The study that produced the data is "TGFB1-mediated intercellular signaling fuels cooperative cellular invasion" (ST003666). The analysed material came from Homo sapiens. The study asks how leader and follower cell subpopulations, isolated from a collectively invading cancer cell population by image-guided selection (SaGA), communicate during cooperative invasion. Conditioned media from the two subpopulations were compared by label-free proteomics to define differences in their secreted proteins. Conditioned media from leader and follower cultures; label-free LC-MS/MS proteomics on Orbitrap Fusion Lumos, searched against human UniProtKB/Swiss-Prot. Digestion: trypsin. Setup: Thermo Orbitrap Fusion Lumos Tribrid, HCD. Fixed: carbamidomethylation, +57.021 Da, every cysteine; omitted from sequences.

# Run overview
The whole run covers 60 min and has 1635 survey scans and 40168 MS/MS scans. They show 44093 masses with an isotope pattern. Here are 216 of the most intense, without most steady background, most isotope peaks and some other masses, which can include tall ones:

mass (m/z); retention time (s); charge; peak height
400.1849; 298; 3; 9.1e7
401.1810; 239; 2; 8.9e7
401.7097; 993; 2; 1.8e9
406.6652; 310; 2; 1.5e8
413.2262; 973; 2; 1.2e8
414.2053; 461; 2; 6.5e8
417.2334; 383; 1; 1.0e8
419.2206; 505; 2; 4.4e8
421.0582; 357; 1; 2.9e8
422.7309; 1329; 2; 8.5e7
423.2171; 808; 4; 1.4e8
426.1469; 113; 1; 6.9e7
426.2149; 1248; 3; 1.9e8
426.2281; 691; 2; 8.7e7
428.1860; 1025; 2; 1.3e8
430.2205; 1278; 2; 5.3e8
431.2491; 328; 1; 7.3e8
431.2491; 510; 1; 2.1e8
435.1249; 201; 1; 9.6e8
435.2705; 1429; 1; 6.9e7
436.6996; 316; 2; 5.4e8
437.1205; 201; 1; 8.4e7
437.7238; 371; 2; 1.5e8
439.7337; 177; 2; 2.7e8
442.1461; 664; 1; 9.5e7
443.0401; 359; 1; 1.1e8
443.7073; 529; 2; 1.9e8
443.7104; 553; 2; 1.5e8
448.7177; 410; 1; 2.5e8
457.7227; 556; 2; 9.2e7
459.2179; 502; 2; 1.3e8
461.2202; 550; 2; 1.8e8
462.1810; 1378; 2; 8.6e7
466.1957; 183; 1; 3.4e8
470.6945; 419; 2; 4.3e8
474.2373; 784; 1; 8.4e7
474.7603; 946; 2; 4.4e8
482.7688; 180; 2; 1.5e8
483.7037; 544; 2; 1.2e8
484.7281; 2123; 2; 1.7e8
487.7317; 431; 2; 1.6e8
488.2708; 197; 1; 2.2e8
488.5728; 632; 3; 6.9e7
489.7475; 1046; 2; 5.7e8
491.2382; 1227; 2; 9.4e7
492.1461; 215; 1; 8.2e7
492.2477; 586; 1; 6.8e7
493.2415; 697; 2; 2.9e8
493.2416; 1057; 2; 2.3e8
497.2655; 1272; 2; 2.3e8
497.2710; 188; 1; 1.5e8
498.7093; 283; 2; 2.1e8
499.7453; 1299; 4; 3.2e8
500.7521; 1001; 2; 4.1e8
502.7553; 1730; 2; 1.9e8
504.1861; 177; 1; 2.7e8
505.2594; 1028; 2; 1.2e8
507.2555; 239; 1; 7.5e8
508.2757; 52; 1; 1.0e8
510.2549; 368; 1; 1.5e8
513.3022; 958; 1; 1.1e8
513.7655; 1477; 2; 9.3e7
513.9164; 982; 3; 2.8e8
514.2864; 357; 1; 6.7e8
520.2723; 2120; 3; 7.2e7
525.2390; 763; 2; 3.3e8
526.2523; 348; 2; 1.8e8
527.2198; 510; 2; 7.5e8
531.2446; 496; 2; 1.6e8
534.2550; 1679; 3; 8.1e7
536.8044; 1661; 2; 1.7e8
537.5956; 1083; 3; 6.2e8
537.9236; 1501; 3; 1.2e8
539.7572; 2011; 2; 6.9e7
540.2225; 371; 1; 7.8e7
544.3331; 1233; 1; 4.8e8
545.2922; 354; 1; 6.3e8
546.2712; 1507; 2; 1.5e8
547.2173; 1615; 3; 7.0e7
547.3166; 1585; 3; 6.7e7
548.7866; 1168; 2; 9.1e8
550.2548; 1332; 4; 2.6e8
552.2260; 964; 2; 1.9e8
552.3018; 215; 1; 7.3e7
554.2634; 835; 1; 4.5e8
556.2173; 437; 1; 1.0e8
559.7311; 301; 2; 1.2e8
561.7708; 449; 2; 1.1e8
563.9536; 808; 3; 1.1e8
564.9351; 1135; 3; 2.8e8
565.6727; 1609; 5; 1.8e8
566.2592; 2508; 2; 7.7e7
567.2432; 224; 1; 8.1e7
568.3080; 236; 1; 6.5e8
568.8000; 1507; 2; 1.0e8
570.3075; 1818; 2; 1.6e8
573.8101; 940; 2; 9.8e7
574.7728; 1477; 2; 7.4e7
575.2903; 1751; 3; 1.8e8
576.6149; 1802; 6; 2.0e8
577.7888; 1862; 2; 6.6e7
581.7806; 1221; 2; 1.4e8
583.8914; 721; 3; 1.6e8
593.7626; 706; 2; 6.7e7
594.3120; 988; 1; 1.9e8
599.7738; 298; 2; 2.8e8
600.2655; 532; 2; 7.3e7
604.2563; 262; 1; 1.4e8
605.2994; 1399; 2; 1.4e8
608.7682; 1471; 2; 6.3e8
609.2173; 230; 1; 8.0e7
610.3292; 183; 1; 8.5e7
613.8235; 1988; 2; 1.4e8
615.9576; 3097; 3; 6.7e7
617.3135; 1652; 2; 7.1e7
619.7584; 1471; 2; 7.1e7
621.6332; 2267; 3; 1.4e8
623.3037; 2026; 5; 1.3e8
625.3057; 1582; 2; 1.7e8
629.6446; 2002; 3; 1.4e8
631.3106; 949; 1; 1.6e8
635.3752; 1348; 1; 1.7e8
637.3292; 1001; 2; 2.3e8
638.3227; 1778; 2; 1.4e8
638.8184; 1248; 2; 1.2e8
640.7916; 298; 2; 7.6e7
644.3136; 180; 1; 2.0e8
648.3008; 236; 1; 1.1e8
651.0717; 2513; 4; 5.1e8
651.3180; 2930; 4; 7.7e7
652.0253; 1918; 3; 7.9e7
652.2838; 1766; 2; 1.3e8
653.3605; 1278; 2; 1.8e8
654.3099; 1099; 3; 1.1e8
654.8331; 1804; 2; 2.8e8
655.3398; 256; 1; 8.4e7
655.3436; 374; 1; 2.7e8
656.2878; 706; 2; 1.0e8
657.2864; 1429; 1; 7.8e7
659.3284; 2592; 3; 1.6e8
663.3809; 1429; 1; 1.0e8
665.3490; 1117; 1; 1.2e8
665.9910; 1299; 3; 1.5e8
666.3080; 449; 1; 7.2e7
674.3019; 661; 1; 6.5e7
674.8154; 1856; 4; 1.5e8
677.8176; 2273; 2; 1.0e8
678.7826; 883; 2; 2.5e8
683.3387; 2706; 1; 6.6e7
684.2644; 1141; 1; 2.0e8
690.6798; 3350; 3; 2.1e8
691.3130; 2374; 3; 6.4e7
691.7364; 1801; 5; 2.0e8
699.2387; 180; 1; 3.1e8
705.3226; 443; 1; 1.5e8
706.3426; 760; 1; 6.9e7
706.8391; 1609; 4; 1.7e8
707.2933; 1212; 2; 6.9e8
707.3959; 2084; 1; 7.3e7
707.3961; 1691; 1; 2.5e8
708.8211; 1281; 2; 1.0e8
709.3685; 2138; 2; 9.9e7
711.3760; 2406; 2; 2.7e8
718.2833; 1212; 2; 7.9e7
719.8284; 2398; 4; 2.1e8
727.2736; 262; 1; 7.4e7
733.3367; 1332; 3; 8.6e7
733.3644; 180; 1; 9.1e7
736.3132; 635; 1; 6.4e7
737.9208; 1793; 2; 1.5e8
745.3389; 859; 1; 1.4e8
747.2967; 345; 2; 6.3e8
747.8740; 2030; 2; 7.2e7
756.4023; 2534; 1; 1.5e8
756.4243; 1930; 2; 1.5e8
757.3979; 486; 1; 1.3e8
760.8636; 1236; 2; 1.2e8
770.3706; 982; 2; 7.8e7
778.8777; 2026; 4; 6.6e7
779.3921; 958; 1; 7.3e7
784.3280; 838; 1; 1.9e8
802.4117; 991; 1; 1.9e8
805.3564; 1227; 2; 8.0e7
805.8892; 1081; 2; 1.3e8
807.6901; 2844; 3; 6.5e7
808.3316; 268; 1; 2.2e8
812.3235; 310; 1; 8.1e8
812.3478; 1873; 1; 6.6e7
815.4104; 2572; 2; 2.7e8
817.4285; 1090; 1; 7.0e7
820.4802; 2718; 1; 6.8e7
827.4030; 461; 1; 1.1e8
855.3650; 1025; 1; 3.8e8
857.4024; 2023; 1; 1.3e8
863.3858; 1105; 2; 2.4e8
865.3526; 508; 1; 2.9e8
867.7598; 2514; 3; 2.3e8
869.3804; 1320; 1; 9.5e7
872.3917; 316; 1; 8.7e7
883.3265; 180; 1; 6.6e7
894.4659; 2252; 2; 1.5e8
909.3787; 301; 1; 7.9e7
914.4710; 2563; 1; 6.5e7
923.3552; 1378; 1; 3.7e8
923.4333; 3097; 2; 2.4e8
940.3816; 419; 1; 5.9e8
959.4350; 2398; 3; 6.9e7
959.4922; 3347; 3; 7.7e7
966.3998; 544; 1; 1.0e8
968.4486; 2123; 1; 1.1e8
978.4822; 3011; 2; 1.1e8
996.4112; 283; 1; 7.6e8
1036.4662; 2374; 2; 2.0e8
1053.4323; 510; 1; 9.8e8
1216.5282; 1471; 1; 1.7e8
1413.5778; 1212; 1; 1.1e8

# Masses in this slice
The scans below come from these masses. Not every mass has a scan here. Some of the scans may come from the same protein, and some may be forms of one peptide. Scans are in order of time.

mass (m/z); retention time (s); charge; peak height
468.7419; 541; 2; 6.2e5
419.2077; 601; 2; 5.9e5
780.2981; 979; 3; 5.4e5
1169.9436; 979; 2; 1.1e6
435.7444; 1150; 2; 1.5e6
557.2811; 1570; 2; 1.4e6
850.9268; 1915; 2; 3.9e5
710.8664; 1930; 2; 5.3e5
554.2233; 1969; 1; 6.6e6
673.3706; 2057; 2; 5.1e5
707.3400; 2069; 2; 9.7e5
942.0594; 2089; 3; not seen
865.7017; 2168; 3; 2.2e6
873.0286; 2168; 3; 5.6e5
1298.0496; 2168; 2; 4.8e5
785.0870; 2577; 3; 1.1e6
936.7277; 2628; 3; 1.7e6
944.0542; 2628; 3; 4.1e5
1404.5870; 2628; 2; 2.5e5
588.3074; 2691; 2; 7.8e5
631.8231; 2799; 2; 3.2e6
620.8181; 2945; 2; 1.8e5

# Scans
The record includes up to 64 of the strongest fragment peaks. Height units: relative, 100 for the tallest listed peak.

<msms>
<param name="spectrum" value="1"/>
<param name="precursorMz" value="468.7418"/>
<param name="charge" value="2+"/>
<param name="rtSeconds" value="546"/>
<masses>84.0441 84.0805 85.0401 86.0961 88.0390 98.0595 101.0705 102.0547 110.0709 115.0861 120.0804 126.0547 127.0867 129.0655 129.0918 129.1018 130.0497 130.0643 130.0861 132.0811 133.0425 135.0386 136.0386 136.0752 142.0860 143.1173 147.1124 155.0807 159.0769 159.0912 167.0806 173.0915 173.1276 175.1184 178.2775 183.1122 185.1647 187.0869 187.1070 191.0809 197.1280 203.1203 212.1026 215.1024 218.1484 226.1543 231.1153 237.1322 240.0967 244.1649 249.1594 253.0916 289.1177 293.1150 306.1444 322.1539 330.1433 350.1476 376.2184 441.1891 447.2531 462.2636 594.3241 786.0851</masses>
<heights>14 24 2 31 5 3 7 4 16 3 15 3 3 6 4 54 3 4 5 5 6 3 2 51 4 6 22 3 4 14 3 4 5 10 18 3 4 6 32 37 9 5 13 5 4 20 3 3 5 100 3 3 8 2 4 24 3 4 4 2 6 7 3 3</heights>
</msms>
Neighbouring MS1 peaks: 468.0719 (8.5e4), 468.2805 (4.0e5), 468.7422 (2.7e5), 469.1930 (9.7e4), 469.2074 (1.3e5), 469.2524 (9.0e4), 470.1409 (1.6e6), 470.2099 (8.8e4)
Ion assignments: 147.1124: y1 +K; 218.1484: y2 +A; 376.2184: y4 +GT; 447.2531: y5 +A; 594.3241: y6 +F; 215.1024: b2 +DV; 129.1018: y1-H2O; 130.0861: y1-NH3; 88.0390: a1; 187.1070: a2; 84.0441: imm. Q-NH3; 84.0805: imm. K-NH3; 101.0705: imm. Q; 120.0804: imm. F
Peptide: DVQFAGTAK, 0.90
Protein: Filamin-C (FLNC, Q14315)

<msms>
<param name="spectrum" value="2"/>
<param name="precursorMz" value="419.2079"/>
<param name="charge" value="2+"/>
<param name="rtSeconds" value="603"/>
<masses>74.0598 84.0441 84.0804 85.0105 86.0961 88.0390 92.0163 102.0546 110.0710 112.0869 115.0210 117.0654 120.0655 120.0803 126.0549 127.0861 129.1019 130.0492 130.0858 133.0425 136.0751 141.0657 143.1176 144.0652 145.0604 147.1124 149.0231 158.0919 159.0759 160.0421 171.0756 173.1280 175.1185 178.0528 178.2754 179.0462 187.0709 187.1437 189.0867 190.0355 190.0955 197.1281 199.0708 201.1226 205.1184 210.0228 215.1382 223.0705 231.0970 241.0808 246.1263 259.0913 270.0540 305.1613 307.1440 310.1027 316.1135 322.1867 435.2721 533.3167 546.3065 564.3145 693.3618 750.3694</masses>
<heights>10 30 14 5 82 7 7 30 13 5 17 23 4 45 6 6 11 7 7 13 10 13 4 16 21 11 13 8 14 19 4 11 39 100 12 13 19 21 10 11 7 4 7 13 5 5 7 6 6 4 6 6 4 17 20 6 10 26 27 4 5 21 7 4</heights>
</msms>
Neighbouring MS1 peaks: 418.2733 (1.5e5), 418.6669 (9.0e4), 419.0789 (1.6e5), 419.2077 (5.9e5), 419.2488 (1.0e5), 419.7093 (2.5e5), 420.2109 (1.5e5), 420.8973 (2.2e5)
Ion assignments: 175.1185: y1 +R; 322.1867: y2 +F; 435.2721: y3 +I; 564.3145: y4 +E; 693.3618: y5 +E; 750.3694: y6 +G; 145.0604: b2 +SG; 158.0919: y1-NH3; 305.1613: y2-NH3; 546.3065: y4-H2O; 117.0654: a2; 316.1135: int. GEE; 84.0441: imm. E-H2O; 86.0961: imm. L/I; 102.0546: imm. E; 112.0869: imm. R-NH3; 120.0803: imm. F
Peptide: SGEEIFR, 0.99
Protein: Mannosyl-oligosaccharide 1,2-alpha-mannosidase IA (MAN1A1, P33908)

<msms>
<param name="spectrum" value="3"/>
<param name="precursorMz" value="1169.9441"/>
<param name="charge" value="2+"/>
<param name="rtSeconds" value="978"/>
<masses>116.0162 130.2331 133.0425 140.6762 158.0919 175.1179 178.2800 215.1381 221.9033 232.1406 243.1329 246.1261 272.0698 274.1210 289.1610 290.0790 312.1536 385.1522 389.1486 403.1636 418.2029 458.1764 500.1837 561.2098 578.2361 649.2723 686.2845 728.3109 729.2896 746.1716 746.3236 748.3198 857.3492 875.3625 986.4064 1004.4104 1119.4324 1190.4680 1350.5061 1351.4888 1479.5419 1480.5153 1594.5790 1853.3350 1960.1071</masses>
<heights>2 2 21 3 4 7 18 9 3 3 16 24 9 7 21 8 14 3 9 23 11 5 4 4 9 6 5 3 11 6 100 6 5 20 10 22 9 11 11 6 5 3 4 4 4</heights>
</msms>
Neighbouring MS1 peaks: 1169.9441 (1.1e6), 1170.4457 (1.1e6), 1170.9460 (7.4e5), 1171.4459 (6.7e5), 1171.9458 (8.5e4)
Ion assignments: 175.1179: y1 +R; 232.1406: y2 +G; 289.1610: y3 +G; 418.2029: y4 +E; 578.2361: y5 +C; 649.2723: y6 +A; 746.3236: y7 +P; 875.3625: y8 +E; 1004.4104: y9 +E; 1119.4324: y10 +D; 1190.4680: y11 +A; 1350.5061: y12 +C; 1479.5419: y13 +E; 1594.5790: y14 +D; 243.1329: b2 +LE; 403.1636: b3 +C; 158.0919: y1-NH3; 561.2098: y5-NH3; 728.3109: y7-H2O; 729.2896: y7-NH3; 857.3492: y8-H2O; 986.4064: y9-H2O; 385.1522: b3-H2O; 215.1381: a2; 246.1261: int. CI-CO; 272.0698: int. EC-H2O; 274.1210: int. CI; 290.0790: int. EC; 389.1486: int. CID; 133.0425: imm. C(cam)
Peptide: LECIDNDECADEEPACEGGR, 0.99
Protein: Latent-transforming growth factor beta-binding protein 4 (LTBP4, Q8N2S1)

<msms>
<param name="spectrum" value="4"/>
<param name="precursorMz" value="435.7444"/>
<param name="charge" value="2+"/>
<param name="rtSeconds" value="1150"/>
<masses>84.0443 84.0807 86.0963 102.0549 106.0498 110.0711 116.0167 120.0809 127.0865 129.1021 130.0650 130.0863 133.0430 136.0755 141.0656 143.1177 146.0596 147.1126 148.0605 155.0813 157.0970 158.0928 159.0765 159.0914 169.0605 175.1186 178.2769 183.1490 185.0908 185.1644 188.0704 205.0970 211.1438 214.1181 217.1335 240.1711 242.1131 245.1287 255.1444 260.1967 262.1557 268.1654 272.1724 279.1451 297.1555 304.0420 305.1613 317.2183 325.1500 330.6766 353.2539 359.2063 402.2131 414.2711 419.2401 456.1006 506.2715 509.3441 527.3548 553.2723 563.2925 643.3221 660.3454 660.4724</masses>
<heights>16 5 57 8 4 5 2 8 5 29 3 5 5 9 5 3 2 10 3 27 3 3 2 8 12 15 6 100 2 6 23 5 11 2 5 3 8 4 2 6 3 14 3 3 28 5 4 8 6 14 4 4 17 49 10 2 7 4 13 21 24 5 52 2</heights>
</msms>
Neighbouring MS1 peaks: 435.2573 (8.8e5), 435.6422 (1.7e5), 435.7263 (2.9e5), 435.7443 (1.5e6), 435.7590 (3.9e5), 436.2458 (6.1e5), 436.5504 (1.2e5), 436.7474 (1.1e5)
Ion assignments: 175.1186: y1 +R; 419.2401: y3 +PF; 506.2715: y4 +S; 563.2925: y5 +G; 660.3454: y6 +P; 330.6766: y6²⁺; 211.1438: b2 +PI; 158.0928: y1-NH3; 305.1613: y2-NH3; 402.2131: y3-NH3; 245.1287: y4-NH3²⁺; 643.3221: y6-NH3; 183.1490: a2; 127.0865: int. PG-CO; 155.0813: int. PG; 157.0970: int. SP-CO; 185.0908: int. SP; 242.1131: int. PGS; 268.1654: int. IPG; 86.0963: imm. L/I; 120.0809: imm. F
Peptide: PIPGSPFR, 0.99
Protein: Filamin-C (FLNC, Q14315)

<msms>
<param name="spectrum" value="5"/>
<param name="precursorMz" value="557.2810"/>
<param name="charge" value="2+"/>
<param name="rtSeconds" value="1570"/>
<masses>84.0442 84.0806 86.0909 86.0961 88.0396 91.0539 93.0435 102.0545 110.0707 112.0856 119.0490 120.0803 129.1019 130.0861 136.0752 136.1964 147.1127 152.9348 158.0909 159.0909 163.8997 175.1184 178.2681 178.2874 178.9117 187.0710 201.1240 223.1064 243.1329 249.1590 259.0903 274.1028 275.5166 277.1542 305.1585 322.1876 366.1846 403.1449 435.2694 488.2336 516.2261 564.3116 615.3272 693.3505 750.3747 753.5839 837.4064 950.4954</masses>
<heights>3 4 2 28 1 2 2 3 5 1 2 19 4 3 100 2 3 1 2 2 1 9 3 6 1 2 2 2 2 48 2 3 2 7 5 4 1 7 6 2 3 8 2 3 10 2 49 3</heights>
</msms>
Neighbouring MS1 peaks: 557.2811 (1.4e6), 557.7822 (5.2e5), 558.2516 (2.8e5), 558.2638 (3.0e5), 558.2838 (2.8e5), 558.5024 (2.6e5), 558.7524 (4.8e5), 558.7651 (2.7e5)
Compared with scan 2, this peptide measures about 276.15 Da heavier. Shared peaks include that scan's y1, y2, y3, y4, y5 and y6.
Ion assignments: 175.1184: y1 +R; 322.1876: y2 +F; 435.2694: y3 +I; 564.3116: y4 +E; 693.3505: y5 +E; 750.3747: y6 +G; 837.4064: y7 +S; 950.4954: y8 +L; 277.1542: b2 +YL; 158.0909: y1-NH3; 305.1585: y2-NH3; 249.1590: a2; 187.0710: int. GE; 201.1240: int. LS; 243.1329: int. EI; 259.0903: int. EE; 274.1028: int. SGE; 403.1449: int. SGEE; 84.0442: imm. E-H2O; 86.0961: imm. L/I; 102.0545: imm. E; 112.0856: imm. R-NH3; 120.0803: imm. F; 136.0752: imm. Y
Peptide: YLSGEEIFR, 0.99
Protein: Mannosyl-oligosaccharide 1,2-alpha-mannosidase IA (MAN1A1, P33908)

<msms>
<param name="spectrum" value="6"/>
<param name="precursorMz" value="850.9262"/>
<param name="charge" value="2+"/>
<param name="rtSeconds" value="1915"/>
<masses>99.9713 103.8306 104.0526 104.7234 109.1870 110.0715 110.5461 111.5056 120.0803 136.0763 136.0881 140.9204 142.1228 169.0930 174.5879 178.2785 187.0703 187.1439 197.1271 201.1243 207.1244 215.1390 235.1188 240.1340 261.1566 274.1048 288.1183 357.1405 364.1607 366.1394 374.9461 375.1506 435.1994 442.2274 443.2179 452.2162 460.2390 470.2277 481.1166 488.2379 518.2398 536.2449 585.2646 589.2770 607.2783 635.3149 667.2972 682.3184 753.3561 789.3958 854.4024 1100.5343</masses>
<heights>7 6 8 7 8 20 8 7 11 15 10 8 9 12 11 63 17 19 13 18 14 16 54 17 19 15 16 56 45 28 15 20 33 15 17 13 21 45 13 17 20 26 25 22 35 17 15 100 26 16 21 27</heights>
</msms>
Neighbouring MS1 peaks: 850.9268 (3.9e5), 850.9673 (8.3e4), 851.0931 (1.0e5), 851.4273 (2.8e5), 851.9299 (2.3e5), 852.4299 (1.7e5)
Ion assignments: 585.2646: y6; 682.3184: y7 +P; 753.3561: y8 +A; 854.4024: y9 +T; 1100.5343: y11 +FV; 201.1243: b2 +IS; 488.2379: b5 +GET; 240.1340: b3-H2O; 470.2277: b5-H2O; 460.2390: a5; 274.1048: int. SGE; 288.1183: int. GET; 364.1607: int. PHE; 375.1506: int. SGET; 435.1994: int. APHE; 536.2449: int. PHEAT; 110.0715: imm. H; 120.0803: imm. F
Peptide: ISGETIFVTAPHEATAG, 0.90
Protein: Clathrin heavy chain 1 (CLTC, Q00610)

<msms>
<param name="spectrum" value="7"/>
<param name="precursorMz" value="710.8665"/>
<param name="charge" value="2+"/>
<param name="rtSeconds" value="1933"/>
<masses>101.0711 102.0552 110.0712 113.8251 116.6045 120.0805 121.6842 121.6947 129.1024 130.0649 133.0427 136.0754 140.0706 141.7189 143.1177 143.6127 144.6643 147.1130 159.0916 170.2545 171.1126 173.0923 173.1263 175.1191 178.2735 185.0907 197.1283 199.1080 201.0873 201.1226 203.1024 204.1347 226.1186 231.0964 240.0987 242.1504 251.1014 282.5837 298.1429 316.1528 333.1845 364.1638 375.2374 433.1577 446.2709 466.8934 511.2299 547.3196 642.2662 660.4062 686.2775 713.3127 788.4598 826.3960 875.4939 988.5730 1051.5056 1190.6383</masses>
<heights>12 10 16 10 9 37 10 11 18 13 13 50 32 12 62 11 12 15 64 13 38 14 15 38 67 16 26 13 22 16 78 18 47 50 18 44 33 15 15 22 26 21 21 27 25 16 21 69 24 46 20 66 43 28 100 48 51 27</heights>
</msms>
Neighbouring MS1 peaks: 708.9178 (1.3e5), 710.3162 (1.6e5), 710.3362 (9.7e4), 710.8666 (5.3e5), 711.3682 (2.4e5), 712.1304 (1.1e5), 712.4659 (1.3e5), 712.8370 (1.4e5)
Ion assignments: 175.1191: y1 +R; 375.2374: y3 +SI; 446.2709: y4 +A; 547.3196: y5 +T; 660.4062: y6 +L; 788.4598: y7 +Q; 875.4939: y8 +S; 988.5730: y9 +L; 1190.6383: y11 +SD; 231.0964: b2 +TE; 433.1577: b4 +SD; 203.1024: a2; 316.1528: int. SDL; 101.0711: imm. Q; 102.0552: imm. E
Peptide: TESDLSQLTASIR, 0.99
Protein: Filamin-C (FLNC, Q14315)

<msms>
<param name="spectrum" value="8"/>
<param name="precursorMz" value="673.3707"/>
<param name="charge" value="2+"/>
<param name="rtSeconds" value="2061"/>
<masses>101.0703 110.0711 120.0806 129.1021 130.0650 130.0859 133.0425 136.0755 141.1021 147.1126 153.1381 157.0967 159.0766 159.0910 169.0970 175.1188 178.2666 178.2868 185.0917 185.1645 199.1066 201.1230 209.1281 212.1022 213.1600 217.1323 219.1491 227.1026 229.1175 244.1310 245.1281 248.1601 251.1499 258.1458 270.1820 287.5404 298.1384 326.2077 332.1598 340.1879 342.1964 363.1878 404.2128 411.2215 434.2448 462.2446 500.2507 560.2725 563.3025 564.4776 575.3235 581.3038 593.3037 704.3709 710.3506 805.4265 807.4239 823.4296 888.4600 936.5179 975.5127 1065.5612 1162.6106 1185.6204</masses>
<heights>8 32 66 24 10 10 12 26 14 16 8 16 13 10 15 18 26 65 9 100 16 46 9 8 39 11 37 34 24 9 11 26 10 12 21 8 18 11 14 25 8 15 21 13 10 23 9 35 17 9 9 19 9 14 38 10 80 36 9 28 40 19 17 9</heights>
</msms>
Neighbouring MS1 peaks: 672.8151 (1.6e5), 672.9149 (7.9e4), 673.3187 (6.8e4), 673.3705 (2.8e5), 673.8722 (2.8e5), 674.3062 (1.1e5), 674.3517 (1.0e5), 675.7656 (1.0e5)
Ion assignments: 147.1126: y1 +K; 248.1601: y2 +T; 363.1878: y3 +D; 563.3025: y5 +SI; 807.4239: y7 +PF; 404.2128: y7²⁺; 975.5127: y9 +PA; 213.1600: b2 +LV; 270.1820: b3 +G; 129.1021: y1-H2O; 130.0859: y1-NH3; 185.1645: a2; 258.1458: int. VGT; 332.1598: int. PFS; 500.2507: int. PAPFS; 560.2725: int. PFSID; 120.0806: imm. F
Peptide: LVGTPAPFSIDTK, 0.99
Protein: Filamin-C (FLNC, Q14315)

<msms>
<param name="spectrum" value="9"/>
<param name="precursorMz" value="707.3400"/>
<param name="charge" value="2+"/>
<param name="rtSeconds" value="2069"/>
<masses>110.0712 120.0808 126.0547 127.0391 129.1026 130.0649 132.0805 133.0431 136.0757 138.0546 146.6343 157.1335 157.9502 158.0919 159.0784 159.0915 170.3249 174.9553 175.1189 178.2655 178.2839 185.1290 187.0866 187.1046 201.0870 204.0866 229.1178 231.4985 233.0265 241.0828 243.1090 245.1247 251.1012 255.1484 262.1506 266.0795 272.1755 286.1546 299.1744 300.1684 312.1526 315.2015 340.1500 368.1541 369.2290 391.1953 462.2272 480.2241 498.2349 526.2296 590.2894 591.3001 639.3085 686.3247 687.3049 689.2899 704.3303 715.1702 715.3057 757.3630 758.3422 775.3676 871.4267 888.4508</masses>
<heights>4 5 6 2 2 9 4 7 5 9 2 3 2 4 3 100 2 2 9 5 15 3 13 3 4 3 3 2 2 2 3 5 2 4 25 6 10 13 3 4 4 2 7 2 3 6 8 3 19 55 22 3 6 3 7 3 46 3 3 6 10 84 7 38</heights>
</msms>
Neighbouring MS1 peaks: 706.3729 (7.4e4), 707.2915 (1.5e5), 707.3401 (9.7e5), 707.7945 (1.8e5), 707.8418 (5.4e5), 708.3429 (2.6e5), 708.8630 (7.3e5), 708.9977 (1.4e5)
Ion assignments: 175.1189: y1 +R; 262.1506: y2 +S; 391.1953: y3 +E; 462.2272: y4 +A; 590.2894: y6 +GA; 704.3303: y7 +N; 775.3676: y8 +A; 888.4508: y9 +L; 241.0828: b2 +(-17.03)-QE; 340.1500: b3 +V; 526.2296: b4 +W; 639.3085: b5 +L; 158.0919: y1-NH3; 245.1247: y2-NH3; 686.3247: y7-H2O; 687.3049: y7-NH3; 757.3630: y8-H2O; 758.3422: y8-NH3; 871.4267: y9-NH3; 312.1526: a3; 498.2349: a4; 157.1335: int. LA-CO; 185.1290: int. LA; 201.0870: int. AE; 229.1178: int. EV; 243.1090: int. ANG; 272.1755: int. WL-CO; 286.1546: int. VW; 300.1684: int. WL; 159.0915: imm. W
Peptide: (-17.03)-QEVWLANGAAESR, 0.99
Protein: Ribonuclease T2 (RNASET2, O00584)

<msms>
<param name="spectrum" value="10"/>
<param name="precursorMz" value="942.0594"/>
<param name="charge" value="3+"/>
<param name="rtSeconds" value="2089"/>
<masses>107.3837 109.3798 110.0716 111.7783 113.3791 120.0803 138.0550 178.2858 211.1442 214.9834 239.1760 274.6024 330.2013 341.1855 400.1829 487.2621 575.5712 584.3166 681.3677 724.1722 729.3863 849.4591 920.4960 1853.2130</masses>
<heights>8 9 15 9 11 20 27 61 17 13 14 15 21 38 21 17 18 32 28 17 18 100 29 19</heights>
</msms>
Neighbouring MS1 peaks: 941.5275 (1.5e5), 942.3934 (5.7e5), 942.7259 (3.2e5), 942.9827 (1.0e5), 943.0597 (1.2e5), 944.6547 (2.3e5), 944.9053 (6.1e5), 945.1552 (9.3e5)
Ion assignments: 487.2621: y5; 584.3166: y6 +P; 681.3677: y7 +P; 341.1855: y7²⁺; 849.4591: y9 +PA; 920.4960: y10 +A; 120.0803: imm. F
Peptide: FDM(+15.99)PDFEDDGGPYGESEAPAPPGPGTR, 0.60; or anything else, 0.40
Protein: Latent-transforming growth factor beta-binding protein 4 (LTBP4, Q8N2S1), if the peptide is right

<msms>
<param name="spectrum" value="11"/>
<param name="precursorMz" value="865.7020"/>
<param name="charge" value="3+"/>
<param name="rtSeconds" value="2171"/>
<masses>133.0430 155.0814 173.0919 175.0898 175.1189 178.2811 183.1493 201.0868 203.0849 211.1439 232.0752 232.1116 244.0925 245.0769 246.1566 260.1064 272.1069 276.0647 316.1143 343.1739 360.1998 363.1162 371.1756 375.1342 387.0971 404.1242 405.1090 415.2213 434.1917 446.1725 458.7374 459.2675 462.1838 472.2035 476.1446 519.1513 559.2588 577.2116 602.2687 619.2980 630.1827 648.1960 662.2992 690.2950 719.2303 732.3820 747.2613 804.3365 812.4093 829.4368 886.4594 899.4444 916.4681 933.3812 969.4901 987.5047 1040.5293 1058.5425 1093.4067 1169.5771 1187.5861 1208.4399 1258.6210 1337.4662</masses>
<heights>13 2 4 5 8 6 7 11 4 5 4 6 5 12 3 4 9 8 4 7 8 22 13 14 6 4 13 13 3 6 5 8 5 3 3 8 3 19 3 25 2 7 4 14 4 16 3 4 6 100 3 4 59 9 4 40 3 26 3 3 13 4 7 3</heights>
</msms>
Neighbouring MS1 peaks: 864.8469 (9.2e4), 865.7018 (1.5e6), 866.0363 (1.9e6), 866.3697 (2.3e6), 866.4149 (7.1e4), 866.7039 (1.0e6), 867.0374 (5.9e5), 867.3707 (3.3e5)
Ion assignments: 175.1189: y1 +R; 246.1566: y2 +A; 360.1998: y3 +N; 459.2675: y4 +V; 619.2980: y5 +C; 732.3820: y6 +L; 829.4368: y7 +P; 415.2213: y7²⁺; 916.4681: y8 +S; 458.7374: y8²⁺; 987.5047: y9 +A; 1058.5425: y10 +A; 1187.5861: y11 +E; 1258.6210: y12 +A; 203.0849: b2 +MA; 363.1162: b3 +C; 462.1838: b4 +V; 577.2116: b5 +D; 690.2950: b6 +I; 804.3365: b7 +N; 933.3812: b8 +E; 1093.4067: b9 +C; 1208.4399: b10 +D; 343.1739: y3-NH3; 602.2687: y5-NH3; 812.4093: y7-NH3; 899.4444: y8-NH3; 969.4901: y9-H2O; 1040.5293: y10-H2O; 1169.5771: y11-H2O; 175.0898: a2; 434.1917: a4; 662.2992: a6; 173.0919: int. EA-CO; 183.1493: int. PL-CO; 201.0868: int. EA; 211.1439: int. PL; 232.0752: int. AC; 232.1116: int. CV-CO; 244.0925: int. NE; 245.0769: int. DE; 260.1064: int. CV; 276.0647: int. CD; 316.1143: int. DEA; 371.1756: int. PLC; 375.1342: int. CVD; 387.0971: int. ECD-H2O; 404.1242: int. NEC; 405.1090: int. ECD; 446.1725: int. ACVD; 472.2035: int. DINE; 476.1446: int. CDEA; 519.1513: int. NECD; 133.0430: imm. C(cam)
Peptide: MACVDINECDEAEAASPLCVNAR, 0.99
Protein: Latent-transforming growth factor beta-binding protein 4 (LTBP4, Q8N2S1)

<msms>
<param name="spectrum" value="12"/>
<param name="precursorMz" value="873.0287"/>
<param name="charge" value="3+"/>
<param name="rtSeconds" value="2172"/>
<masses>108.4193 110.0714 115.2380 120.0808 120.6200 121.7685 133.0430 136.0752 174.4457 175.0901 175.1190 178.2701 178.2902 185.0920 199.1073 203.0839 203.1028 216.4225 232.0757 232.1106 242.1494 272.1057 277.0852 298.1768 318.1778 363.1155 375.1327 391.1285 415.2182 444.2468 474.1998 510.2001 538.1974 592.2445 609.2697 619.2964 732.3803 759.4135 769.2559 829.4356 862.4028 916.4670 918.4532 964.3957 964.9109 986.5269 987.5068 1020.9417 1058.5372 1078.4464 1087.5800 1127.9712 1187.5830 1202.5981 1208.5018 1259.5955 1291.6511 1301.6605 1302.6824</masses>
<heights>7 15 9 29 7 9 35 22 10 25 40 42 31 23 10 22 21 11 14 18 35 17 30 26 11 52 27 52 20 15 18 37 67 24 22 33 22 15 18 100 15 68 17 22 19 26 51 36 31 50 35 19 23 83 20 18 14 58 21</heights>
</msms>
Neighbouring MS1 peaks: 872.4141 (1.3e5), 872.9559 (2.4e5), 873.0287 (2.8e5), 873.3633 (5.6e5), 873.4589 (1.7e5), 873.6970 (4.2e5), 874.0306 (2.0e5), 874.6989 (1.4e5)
Against scan 11, this peptide measures about 21.98 Da heavier. Recurring here: scan 11's y5, y6, y7, y7²⁺, y8, y9, y10 and y11.
Ion assignments: 175.1190: y1 +R; 619.2964: y5; 732.3803: y6 +L; 829.4356: y7 +P; 415.2182: y7²⁺; 916.4670: y8 +S; 987.5068: y9 +A; 1058.5372: y10 +A; 1187.5830: y11 +E; 964.3957: y17²⁺; 1020.9417: y18²⁺ +I; 1078.4464: y19²⁺ +D; 1127.9712: y20²⁺ +V; 203.0839: b2 +MA; 363.1155: b3 +C; 175.0901: a2; 298.1768: int. SPL; 375.1327: int. CVD; 133.0430: imm. C(cam)
Peptide: MACVDINECDEAEAASPLCVNAR with a sodium ion in place of a proton (+21.982 Da) (unlocalised), 0.90
Protein: Latent-transforming growth factor beta-binding protein 4 (LTBP4, Q8N2S1)

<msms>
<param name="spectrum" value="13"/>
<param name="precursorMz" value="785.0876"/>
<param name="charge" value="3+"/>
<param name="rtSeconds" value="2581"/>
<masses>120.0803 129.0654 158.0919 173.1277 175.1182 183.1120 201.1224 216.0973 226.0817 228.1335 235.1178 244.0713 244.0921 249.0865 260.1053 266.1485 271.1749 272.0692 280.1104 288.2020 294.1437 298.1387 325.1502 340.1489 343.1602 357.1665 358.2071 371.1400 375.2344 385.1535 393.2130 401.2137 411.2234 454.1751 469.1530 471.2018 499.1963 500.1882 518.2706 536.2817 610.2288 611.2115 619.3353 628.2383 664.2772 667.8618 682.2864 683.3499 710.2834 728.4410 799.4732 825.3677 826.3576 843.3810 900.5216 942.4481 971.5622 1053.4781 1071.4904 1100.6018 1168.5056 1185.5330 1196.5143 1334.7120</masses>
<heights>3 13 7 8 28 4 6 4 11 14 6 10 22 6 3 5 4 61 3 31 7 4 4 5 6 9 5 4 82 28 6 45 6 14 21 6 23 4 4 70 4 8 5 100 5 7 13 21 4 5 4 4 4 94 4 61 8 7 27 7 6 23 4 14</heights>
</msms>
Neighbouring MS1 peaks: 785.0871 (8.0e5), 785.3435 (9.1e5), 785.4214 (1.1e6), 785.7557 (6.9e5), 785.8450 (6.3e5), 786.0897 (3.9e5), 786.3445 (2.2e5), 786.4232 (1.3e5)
Ion assignments: 175.1182: y1 +R; 728.4410: y7; 799.4732: y8 +A; 900.5216: y9 +T; 971.5622: y10 +A; 1100.6018: y11 +E; 619.3353: y12²⁺ +H; 1334.7120: y13 +P; 667.8618: y13²⁺; 201.1224: b2 +IS; 158.0919: y1-NH3; 183.1120: b2-H2O; 173.1277: a2; 120.0803: imm. F
Peptide: ISGETIFVTAPHEATAGIIGVNR, 0.90
Protein: Clathrin heavy chain 1 (CLTC, Q00610)

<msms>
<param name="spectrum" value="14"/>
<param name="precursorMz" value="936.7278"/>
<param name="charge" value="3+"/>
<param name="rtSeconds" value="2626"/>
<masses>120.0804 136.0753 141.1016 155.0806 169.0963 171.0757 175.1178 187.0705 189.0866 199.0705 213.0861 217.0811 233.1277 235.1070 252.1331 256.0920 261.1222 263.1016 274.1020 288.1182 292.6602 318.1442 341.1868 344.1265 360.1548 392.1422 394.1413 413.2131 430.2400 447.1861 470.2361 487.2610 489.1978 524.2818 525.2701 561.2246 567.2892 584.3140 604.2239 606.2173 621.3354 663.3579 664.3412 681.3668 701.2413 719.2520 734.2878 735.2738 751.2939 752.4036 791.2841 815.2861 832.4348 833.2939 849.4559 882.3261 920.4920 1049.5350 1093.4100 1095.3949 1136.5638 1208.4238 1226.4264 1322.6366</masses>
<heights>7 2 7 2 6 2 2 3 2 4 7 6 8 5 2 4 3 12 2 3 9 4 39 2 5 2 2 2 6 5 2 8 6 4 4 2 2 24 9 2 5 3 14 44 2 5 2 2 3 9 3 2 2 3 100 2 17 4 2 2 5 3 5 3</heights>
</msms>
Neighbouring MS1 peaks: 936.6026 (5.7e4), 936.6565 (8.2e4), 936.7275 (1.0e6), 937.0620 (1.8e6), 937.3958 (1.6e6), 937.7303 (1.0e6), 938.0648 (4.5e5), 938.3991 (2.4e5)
Ion assignments: 175.1178: y1 +R; 430.2400: y4 +PGT; 487.2610: y5 +G; 584.3140: y6 +P; 292.6602: y6²⁺; 681.3668: y7 +P; 341.1868: y7²⁺; 752.4036: y8 +A; 849.4559: y9 +P; 920.4920: y10 +A; 1049.5350: y11 +E; 525.2701: y11²⁺; 1136.5638: y12 +S; 1322.6366: y14 +GE; 263.1016: b2 +FD; 394.1413: b3 +M; 606.2173: b5 +PD; 882.3261: b7 +FE; 1226.4264: b11; 413.2131: y4-NH3; 470.2361: y5-NH3; 567.2892: y6-NH3; 663.3579: y7-H2O; 664.3412: y7-NH3; 832.4348: y9-NH3; 735.2738: b6-H2O; 1208.4238: b11-H2O; 235.1070: a2; 141.1016: int. AP-CO; 155.0806: int. GP; 169.0963: int. AP; 187.0705: int. GE; 189.0866: int. ES-CO; 199.0705: int. ES-H2O; 213.0861: int. PD; 217.0811: int. ES; 233.1277: int. PY-CO; 252.1331: int. PPG; 256.0920: int. GES-H2O; 261.1222: int. PY; 274.1020: int. GES; 288.1182: int. SEA; 318.1442: int. GPY; 344.1265: int. DMP; 360.1548: int. PDF; 392.1422: int. DFE; 447.1861: int. PYGE; 489.1978: int. PDFE; 604.2239: int. PDFED; 719.2520: int. PDFEDD; 120.0804: imm. F; 136.0753: imm. Y
Peptide: FDMPDFEDDGGPYGESEAPAPPGPGTR, 0.99
Protein: Latent-transforming growth factor beta-binding protein 4 (LTBP4, Q8N2S1)

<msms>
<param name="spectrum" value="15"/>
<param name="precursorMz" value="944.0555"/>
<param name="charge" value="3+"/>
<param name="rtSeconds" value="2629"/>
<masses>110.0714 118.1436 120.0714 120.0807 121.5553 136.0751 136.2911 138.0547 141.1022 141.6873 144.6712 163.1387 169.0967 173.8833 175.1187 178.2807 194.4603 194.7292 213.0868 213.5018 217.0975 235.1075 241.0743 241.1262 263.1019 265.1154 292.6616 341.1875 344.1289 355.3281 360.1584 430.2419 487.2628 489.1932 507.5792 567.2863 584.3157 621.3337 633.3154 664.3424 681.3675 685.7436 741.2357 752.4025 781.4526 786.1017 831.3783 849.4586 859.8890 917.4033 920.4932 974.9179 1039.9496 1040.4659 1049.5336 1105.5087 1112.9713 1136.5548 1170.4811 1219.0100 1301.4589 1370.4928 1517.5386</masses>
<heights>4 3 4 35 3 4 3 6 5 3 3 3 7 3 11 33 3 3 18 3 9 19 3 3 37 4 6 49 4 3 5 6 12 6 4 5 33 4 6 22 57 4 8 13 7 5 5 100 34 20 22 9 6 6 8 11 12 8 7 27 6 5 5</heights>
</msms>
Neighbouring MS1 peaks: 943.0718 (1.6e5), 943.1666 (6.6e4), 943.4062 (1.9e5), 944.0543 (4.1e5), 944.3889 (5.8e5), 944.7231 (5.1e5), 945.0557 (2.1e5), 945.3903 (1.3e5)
Against scan 14, the neutral mass is about 21.98 Da heavier. Recurring here: that scan's y6, y6²⁺, y7, y7²⁺, y8, y9, y10 and y11.
Ion assignments: 175.1187: y1 +R; 430.2419: y4 +PGT; 487.2628: y5 +G; 584.3157: y6 +P; 292.6616: y6²⁺; 681.3675: y7 +P; 341.1875: y7²⁺; 752.4025: y8 +A; 849.4586: y9 +P; 920.4932: y10 +A; 1049.5336: y11 +E; 831.3783: y17²⁺; 859.8890: y18²⁺ +G; 917.4033: y19²⁺ +D; 974.9179: y20²⁺ +D; 1112.9713: y22²⁺ +FE; 1170.4811: y23²⁺ +D; 1219.0100: y24²⁺ +P; 263.1019: b2 +FD; 567.2863: y6-NH3; 664.3424: y7-NH3; 235.1075: a2; 141.1022: int. AP-CO; 169.0967: int. AP; 213.0868: int. PD; 344.1289: int. DMP; 120.0807: imm. F; 136.0751: imm. Y
Peptide: FDMPDFEDDGGPYGESEAPAPPGPGTR plus a sodium ion in place of a proton (+21.982 Da), site not determined, 0.90
Protein: Latent-transforming growth factor beta-binding protein 4 (LTBP4, Q8N2S1)

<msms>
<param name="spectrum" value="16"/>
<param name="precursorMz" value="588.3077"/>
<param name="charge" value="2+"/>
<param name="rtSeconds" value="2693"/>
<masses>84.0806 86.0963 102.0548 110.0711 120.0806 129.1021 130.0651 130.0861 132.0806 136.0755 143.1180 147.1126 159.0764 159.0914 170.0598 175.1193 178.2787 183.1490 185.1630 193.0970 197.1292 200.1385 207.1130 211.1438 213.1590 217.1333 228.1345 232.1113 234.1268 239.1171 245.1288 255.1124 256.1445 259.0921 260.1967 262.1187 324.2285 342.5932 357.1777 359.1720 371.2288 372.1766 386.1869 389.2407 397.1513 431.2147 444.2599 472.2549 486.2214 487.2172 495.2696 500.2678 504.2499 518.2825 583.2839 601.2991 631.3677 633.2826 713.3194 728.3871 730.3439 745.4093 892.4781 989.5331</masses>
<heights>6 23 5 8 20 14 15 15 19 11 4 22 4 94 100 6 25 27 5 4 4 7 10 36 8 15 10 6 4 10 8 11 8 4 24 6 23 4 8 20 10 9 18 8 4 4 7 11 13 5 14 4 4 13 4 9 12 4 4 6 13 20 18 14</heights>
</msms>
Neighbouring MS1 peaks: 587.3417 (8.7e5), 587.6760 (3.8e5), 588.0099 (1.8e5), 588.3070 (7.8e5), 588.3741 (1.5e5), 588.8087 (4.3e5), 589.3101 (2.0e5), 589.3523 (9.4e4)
Ion assignments: 147.1126: y1 +K; 260.1967: y2 +I; 389.2407: y3 +E; 518.2825: y4 +E; 631.3677: y5 +L; 745.4093: y6 +N; 892.4781: y7 +F; 989.5331: y8 +P; 495.2696: y8²⁺; 129.1021: y1-H2O; 130.0861: y1-NH3; 371.2288: y3-H2O; 500.2678: y4-H2O; 728.3871: y6-NH3; 256.1445: a2; 357.1777: int. NLE; 359.1720: int. PFN; 372.1766: int. LEE; 472.2549: int. PFNL; 486.2214: int. NLEE; 504.2499: int. FNLE; 601.2991: int. PFNLE; 730.3439: int. PFNLEE; 84.0806: imm. K-NH3; 86.0963: imm. L/I; 102.0548: imm. E; 120.0806: imm. F; 159.0914: imm. W
Peptide: WPFNLEEIK, 0.99
Protein: Ribonuclease T2 (RNASET2, O00584)

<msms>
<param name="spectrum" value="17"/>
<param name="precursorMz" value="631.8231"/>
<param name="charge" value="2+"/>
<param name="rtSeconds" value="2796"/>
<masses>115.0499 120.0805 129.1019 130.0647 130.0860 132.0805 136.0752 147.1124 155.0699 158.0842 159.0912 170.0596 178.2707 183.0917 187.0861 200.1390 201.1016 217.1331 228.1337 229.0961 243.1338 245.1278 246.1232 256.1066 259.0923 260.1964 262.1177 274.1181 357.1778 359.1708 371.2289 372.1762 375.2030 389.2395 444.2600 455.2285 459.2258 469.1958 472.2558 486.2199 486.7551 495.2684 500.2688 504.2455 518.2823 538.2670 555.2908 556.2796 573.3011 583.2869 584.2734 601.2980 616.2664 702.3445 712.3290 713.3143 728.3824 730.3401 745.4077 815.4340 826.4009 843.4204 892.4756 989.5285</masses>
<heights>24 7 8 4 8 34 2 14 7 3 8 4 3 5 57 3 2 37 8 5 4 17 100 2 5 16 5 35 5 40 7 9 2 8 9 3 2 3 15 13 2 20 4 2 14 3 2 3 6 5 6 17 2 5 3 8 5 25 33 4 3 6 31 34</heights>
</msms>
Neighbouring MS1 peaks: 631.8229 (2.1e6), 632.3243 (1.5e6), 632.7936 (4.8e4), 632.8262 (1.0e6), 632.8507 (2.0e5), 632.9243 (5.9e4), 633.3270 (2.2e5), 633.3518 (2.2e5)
Relative to scan 16, the neutral mass is about 87.03 Da heavier. Shared peaks include that scan's y1, y2, y3, y4, y6, y7, y8 and y8²⁺.
Ion assignments: 147.1124: y1 +K; 260.1964: y2 +I; 389.2395: y3 +E; 518.2823: y4 +E; 745.4077: y6 +NL; 892.4756: y7 +F; 989.5285: y8 +P; 495.2684: y8²⁺; 274.1181: b2 +SW; 129.1019: y1-H2O; 130.0860: y1-NH3; 371.2289: y3-H2O; 500.2688: y4-H2O; 728.3824: y6-NH3; 486.7551: y8-NH3²⁺; 256.1066: b2-H2O; 246.1232: a2; 200.1390: int. NL-CO; 217.1331: int. PF-CO; 228.1337: int. NL; 243.1338: int. LE; 245.1278: int. PF; 259.0923: int. EE; 262.1177: int. FN; 357.1778: int. NLE; 359.1708: int. PFN; 372.1762: int. LEE; 375.2030: int. FNL; 472.2558: int. PFNL; 486.2199: int. NLEE; 504.2455: int. FNLE; 601.2980: int. PFNLE; 730.3401: int. PFNLEE; 120.0805: imm. F; 159.0912: imm. W
Peptide: SWPFNLEEIK, 0.99
Protein: Ribonuclease T2 (RNASET2, O00584)

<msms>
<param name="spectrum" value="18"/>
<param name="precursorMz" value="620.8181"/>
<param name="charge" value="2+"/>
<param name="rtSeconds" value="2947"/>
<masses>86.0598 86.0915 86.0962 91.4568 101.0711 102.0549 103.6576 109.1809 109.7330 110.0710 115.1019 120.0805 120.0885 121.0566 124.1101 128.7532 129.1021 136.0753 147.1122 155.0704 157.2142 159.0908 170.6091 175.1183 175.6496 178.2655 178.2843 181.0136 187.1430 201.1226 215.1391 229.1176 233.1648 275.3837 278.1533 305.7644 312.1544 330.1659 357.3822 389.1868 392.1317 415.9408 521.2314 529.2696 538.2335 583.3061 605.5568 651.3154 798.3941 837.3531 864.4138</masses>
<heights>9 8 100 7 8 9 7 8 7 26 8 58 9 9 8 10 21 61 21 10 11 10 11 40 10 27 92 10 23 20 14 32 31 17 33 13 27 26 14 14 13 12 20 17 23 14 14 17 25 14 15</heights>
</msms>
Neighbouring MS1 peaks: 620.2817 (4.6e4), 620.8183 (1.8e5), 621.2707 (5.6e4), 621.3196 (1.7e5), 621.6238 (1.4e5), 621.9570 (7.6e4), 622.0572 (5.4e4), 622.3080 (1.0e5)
Ion assignments: 147.1122: y1 +K; 278.1533: y2 +M; 538.2335: y4 +ME; 651.3154: y5 +I; 798.3941: y6 +F; 229.1176: b2 +LD; 330.1659: b3 +T; 129.1021: y1-H2O; 389.1868: y3-H2O; 312.1544: b3-H2O; 201.1226: a2; 392.1317: int. MEM; 86.0962: imm. L/I; 102.0549: imm. E; 120.0805: imm. F
Peptide: LDTLFIMEMK, 0.99
Protein: Mannosyl-oligosaccharide 1,2-alpha-mannosidase IA (MAN1A1, P33908)

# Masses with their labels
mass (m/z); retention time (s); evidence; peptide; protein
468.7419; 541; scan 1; DVQFAGTAK; FLNC
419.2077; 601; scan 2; SGEEIFR; MAN1A1
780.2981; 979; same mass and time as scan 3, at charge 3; LECIDNDECADEEPACEGGR; LTBP4
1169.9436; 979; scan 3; LECIDNDECADEEPACEGGR; LTBP4
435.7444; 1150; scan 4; PIPGSPFR; FLNC
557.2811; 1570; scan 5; YLSGEEIFR; MAN1A1
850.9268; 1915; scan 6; ISGETIFVTAPHEATAG; CLTC
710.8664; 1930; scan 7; TESDLSQLTASIR; FLNC
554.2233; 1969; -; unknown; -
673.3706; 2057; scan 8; LVGTPAPFSIDTK; FLNC
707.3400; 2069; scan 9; (-17.03)-QEVWLANGAAESR; RNASET2
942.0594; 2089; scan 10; FDM(+15.99)PDFEDDGGPYGESEAPAPPGPGTR (uncertain); LTBP4, if the peptide is right
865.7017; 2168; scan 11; MACVDINECDEAEAASPLCVNAR; LTBP4
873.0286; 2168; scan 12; MACVDINECDEAEAASPLCVNAR with a sodium ion in place of a proton (+21.982 Da) (unlocalised); LTBP4
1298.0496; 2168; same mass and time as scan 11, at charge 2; MACVDINECDEAEAASPLCVNAR; LTBP4
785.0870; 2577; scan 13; ISGETIFVTAPHEATAGIIGVNR; CLTC
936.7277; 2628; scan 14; FDMPDFEDDGGPYGESEAPAPPGPGTR; LTBP4
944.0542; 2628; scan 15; FDMPDFEDDGGPYGESEAPAPPGPGTR, carrying a sodium ion in place of a proton (+21.982 Da) at an undetermined site; LTBP4
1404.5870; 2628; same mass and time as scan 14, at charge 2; FDMPDFEDDGGPYGESEAPAPPGPGTR; LTBP4
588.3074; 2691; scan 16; WPFNLEEIK; RNASET2
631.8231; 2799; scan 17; SWPFNLEEIK; RNASET2
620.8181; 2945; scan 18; LDTLFIMEMK; MAN1A1

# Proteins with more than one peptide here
- Scans 1, 4, 7 and 8: 4 peptides of Filamin-C (FLNC, Q14315). These scans cover residues 903-911, 1076-1088, 1427-1434 and 1970-1982 of its 2725 residues.
- Scans 2, 5 and 18: 3 peptides of Mannosyl-oligosaccharide 1,2-alpha-mannosidase IA (MAN1A1, P33908). These scans cover residues 245-254 and 294-302 of its 653 residues.
- Scans 3, 11, 12, 14 and 15: 3 peptides of Latent-transforming growth factor beta-binding protein 4 (LTBP4, Q8N2S1). These scans cover residues 1292-1311, 1471-1497 and 1570-1592 of its 1624 residues. Scan 10 may belong here too.
- Scans 6 and 13: 2 peptides of Clathrin heavy chain 1 (CLTC, Q00610). These scans cover residues 298-320 of its 1675 residues.
- Scans 9, 16 and 17: 3 peptides of Ribonuclease T2 (RNASET2, O00584). These scans cover residues 78-87 and 224-236 of its 256 residues.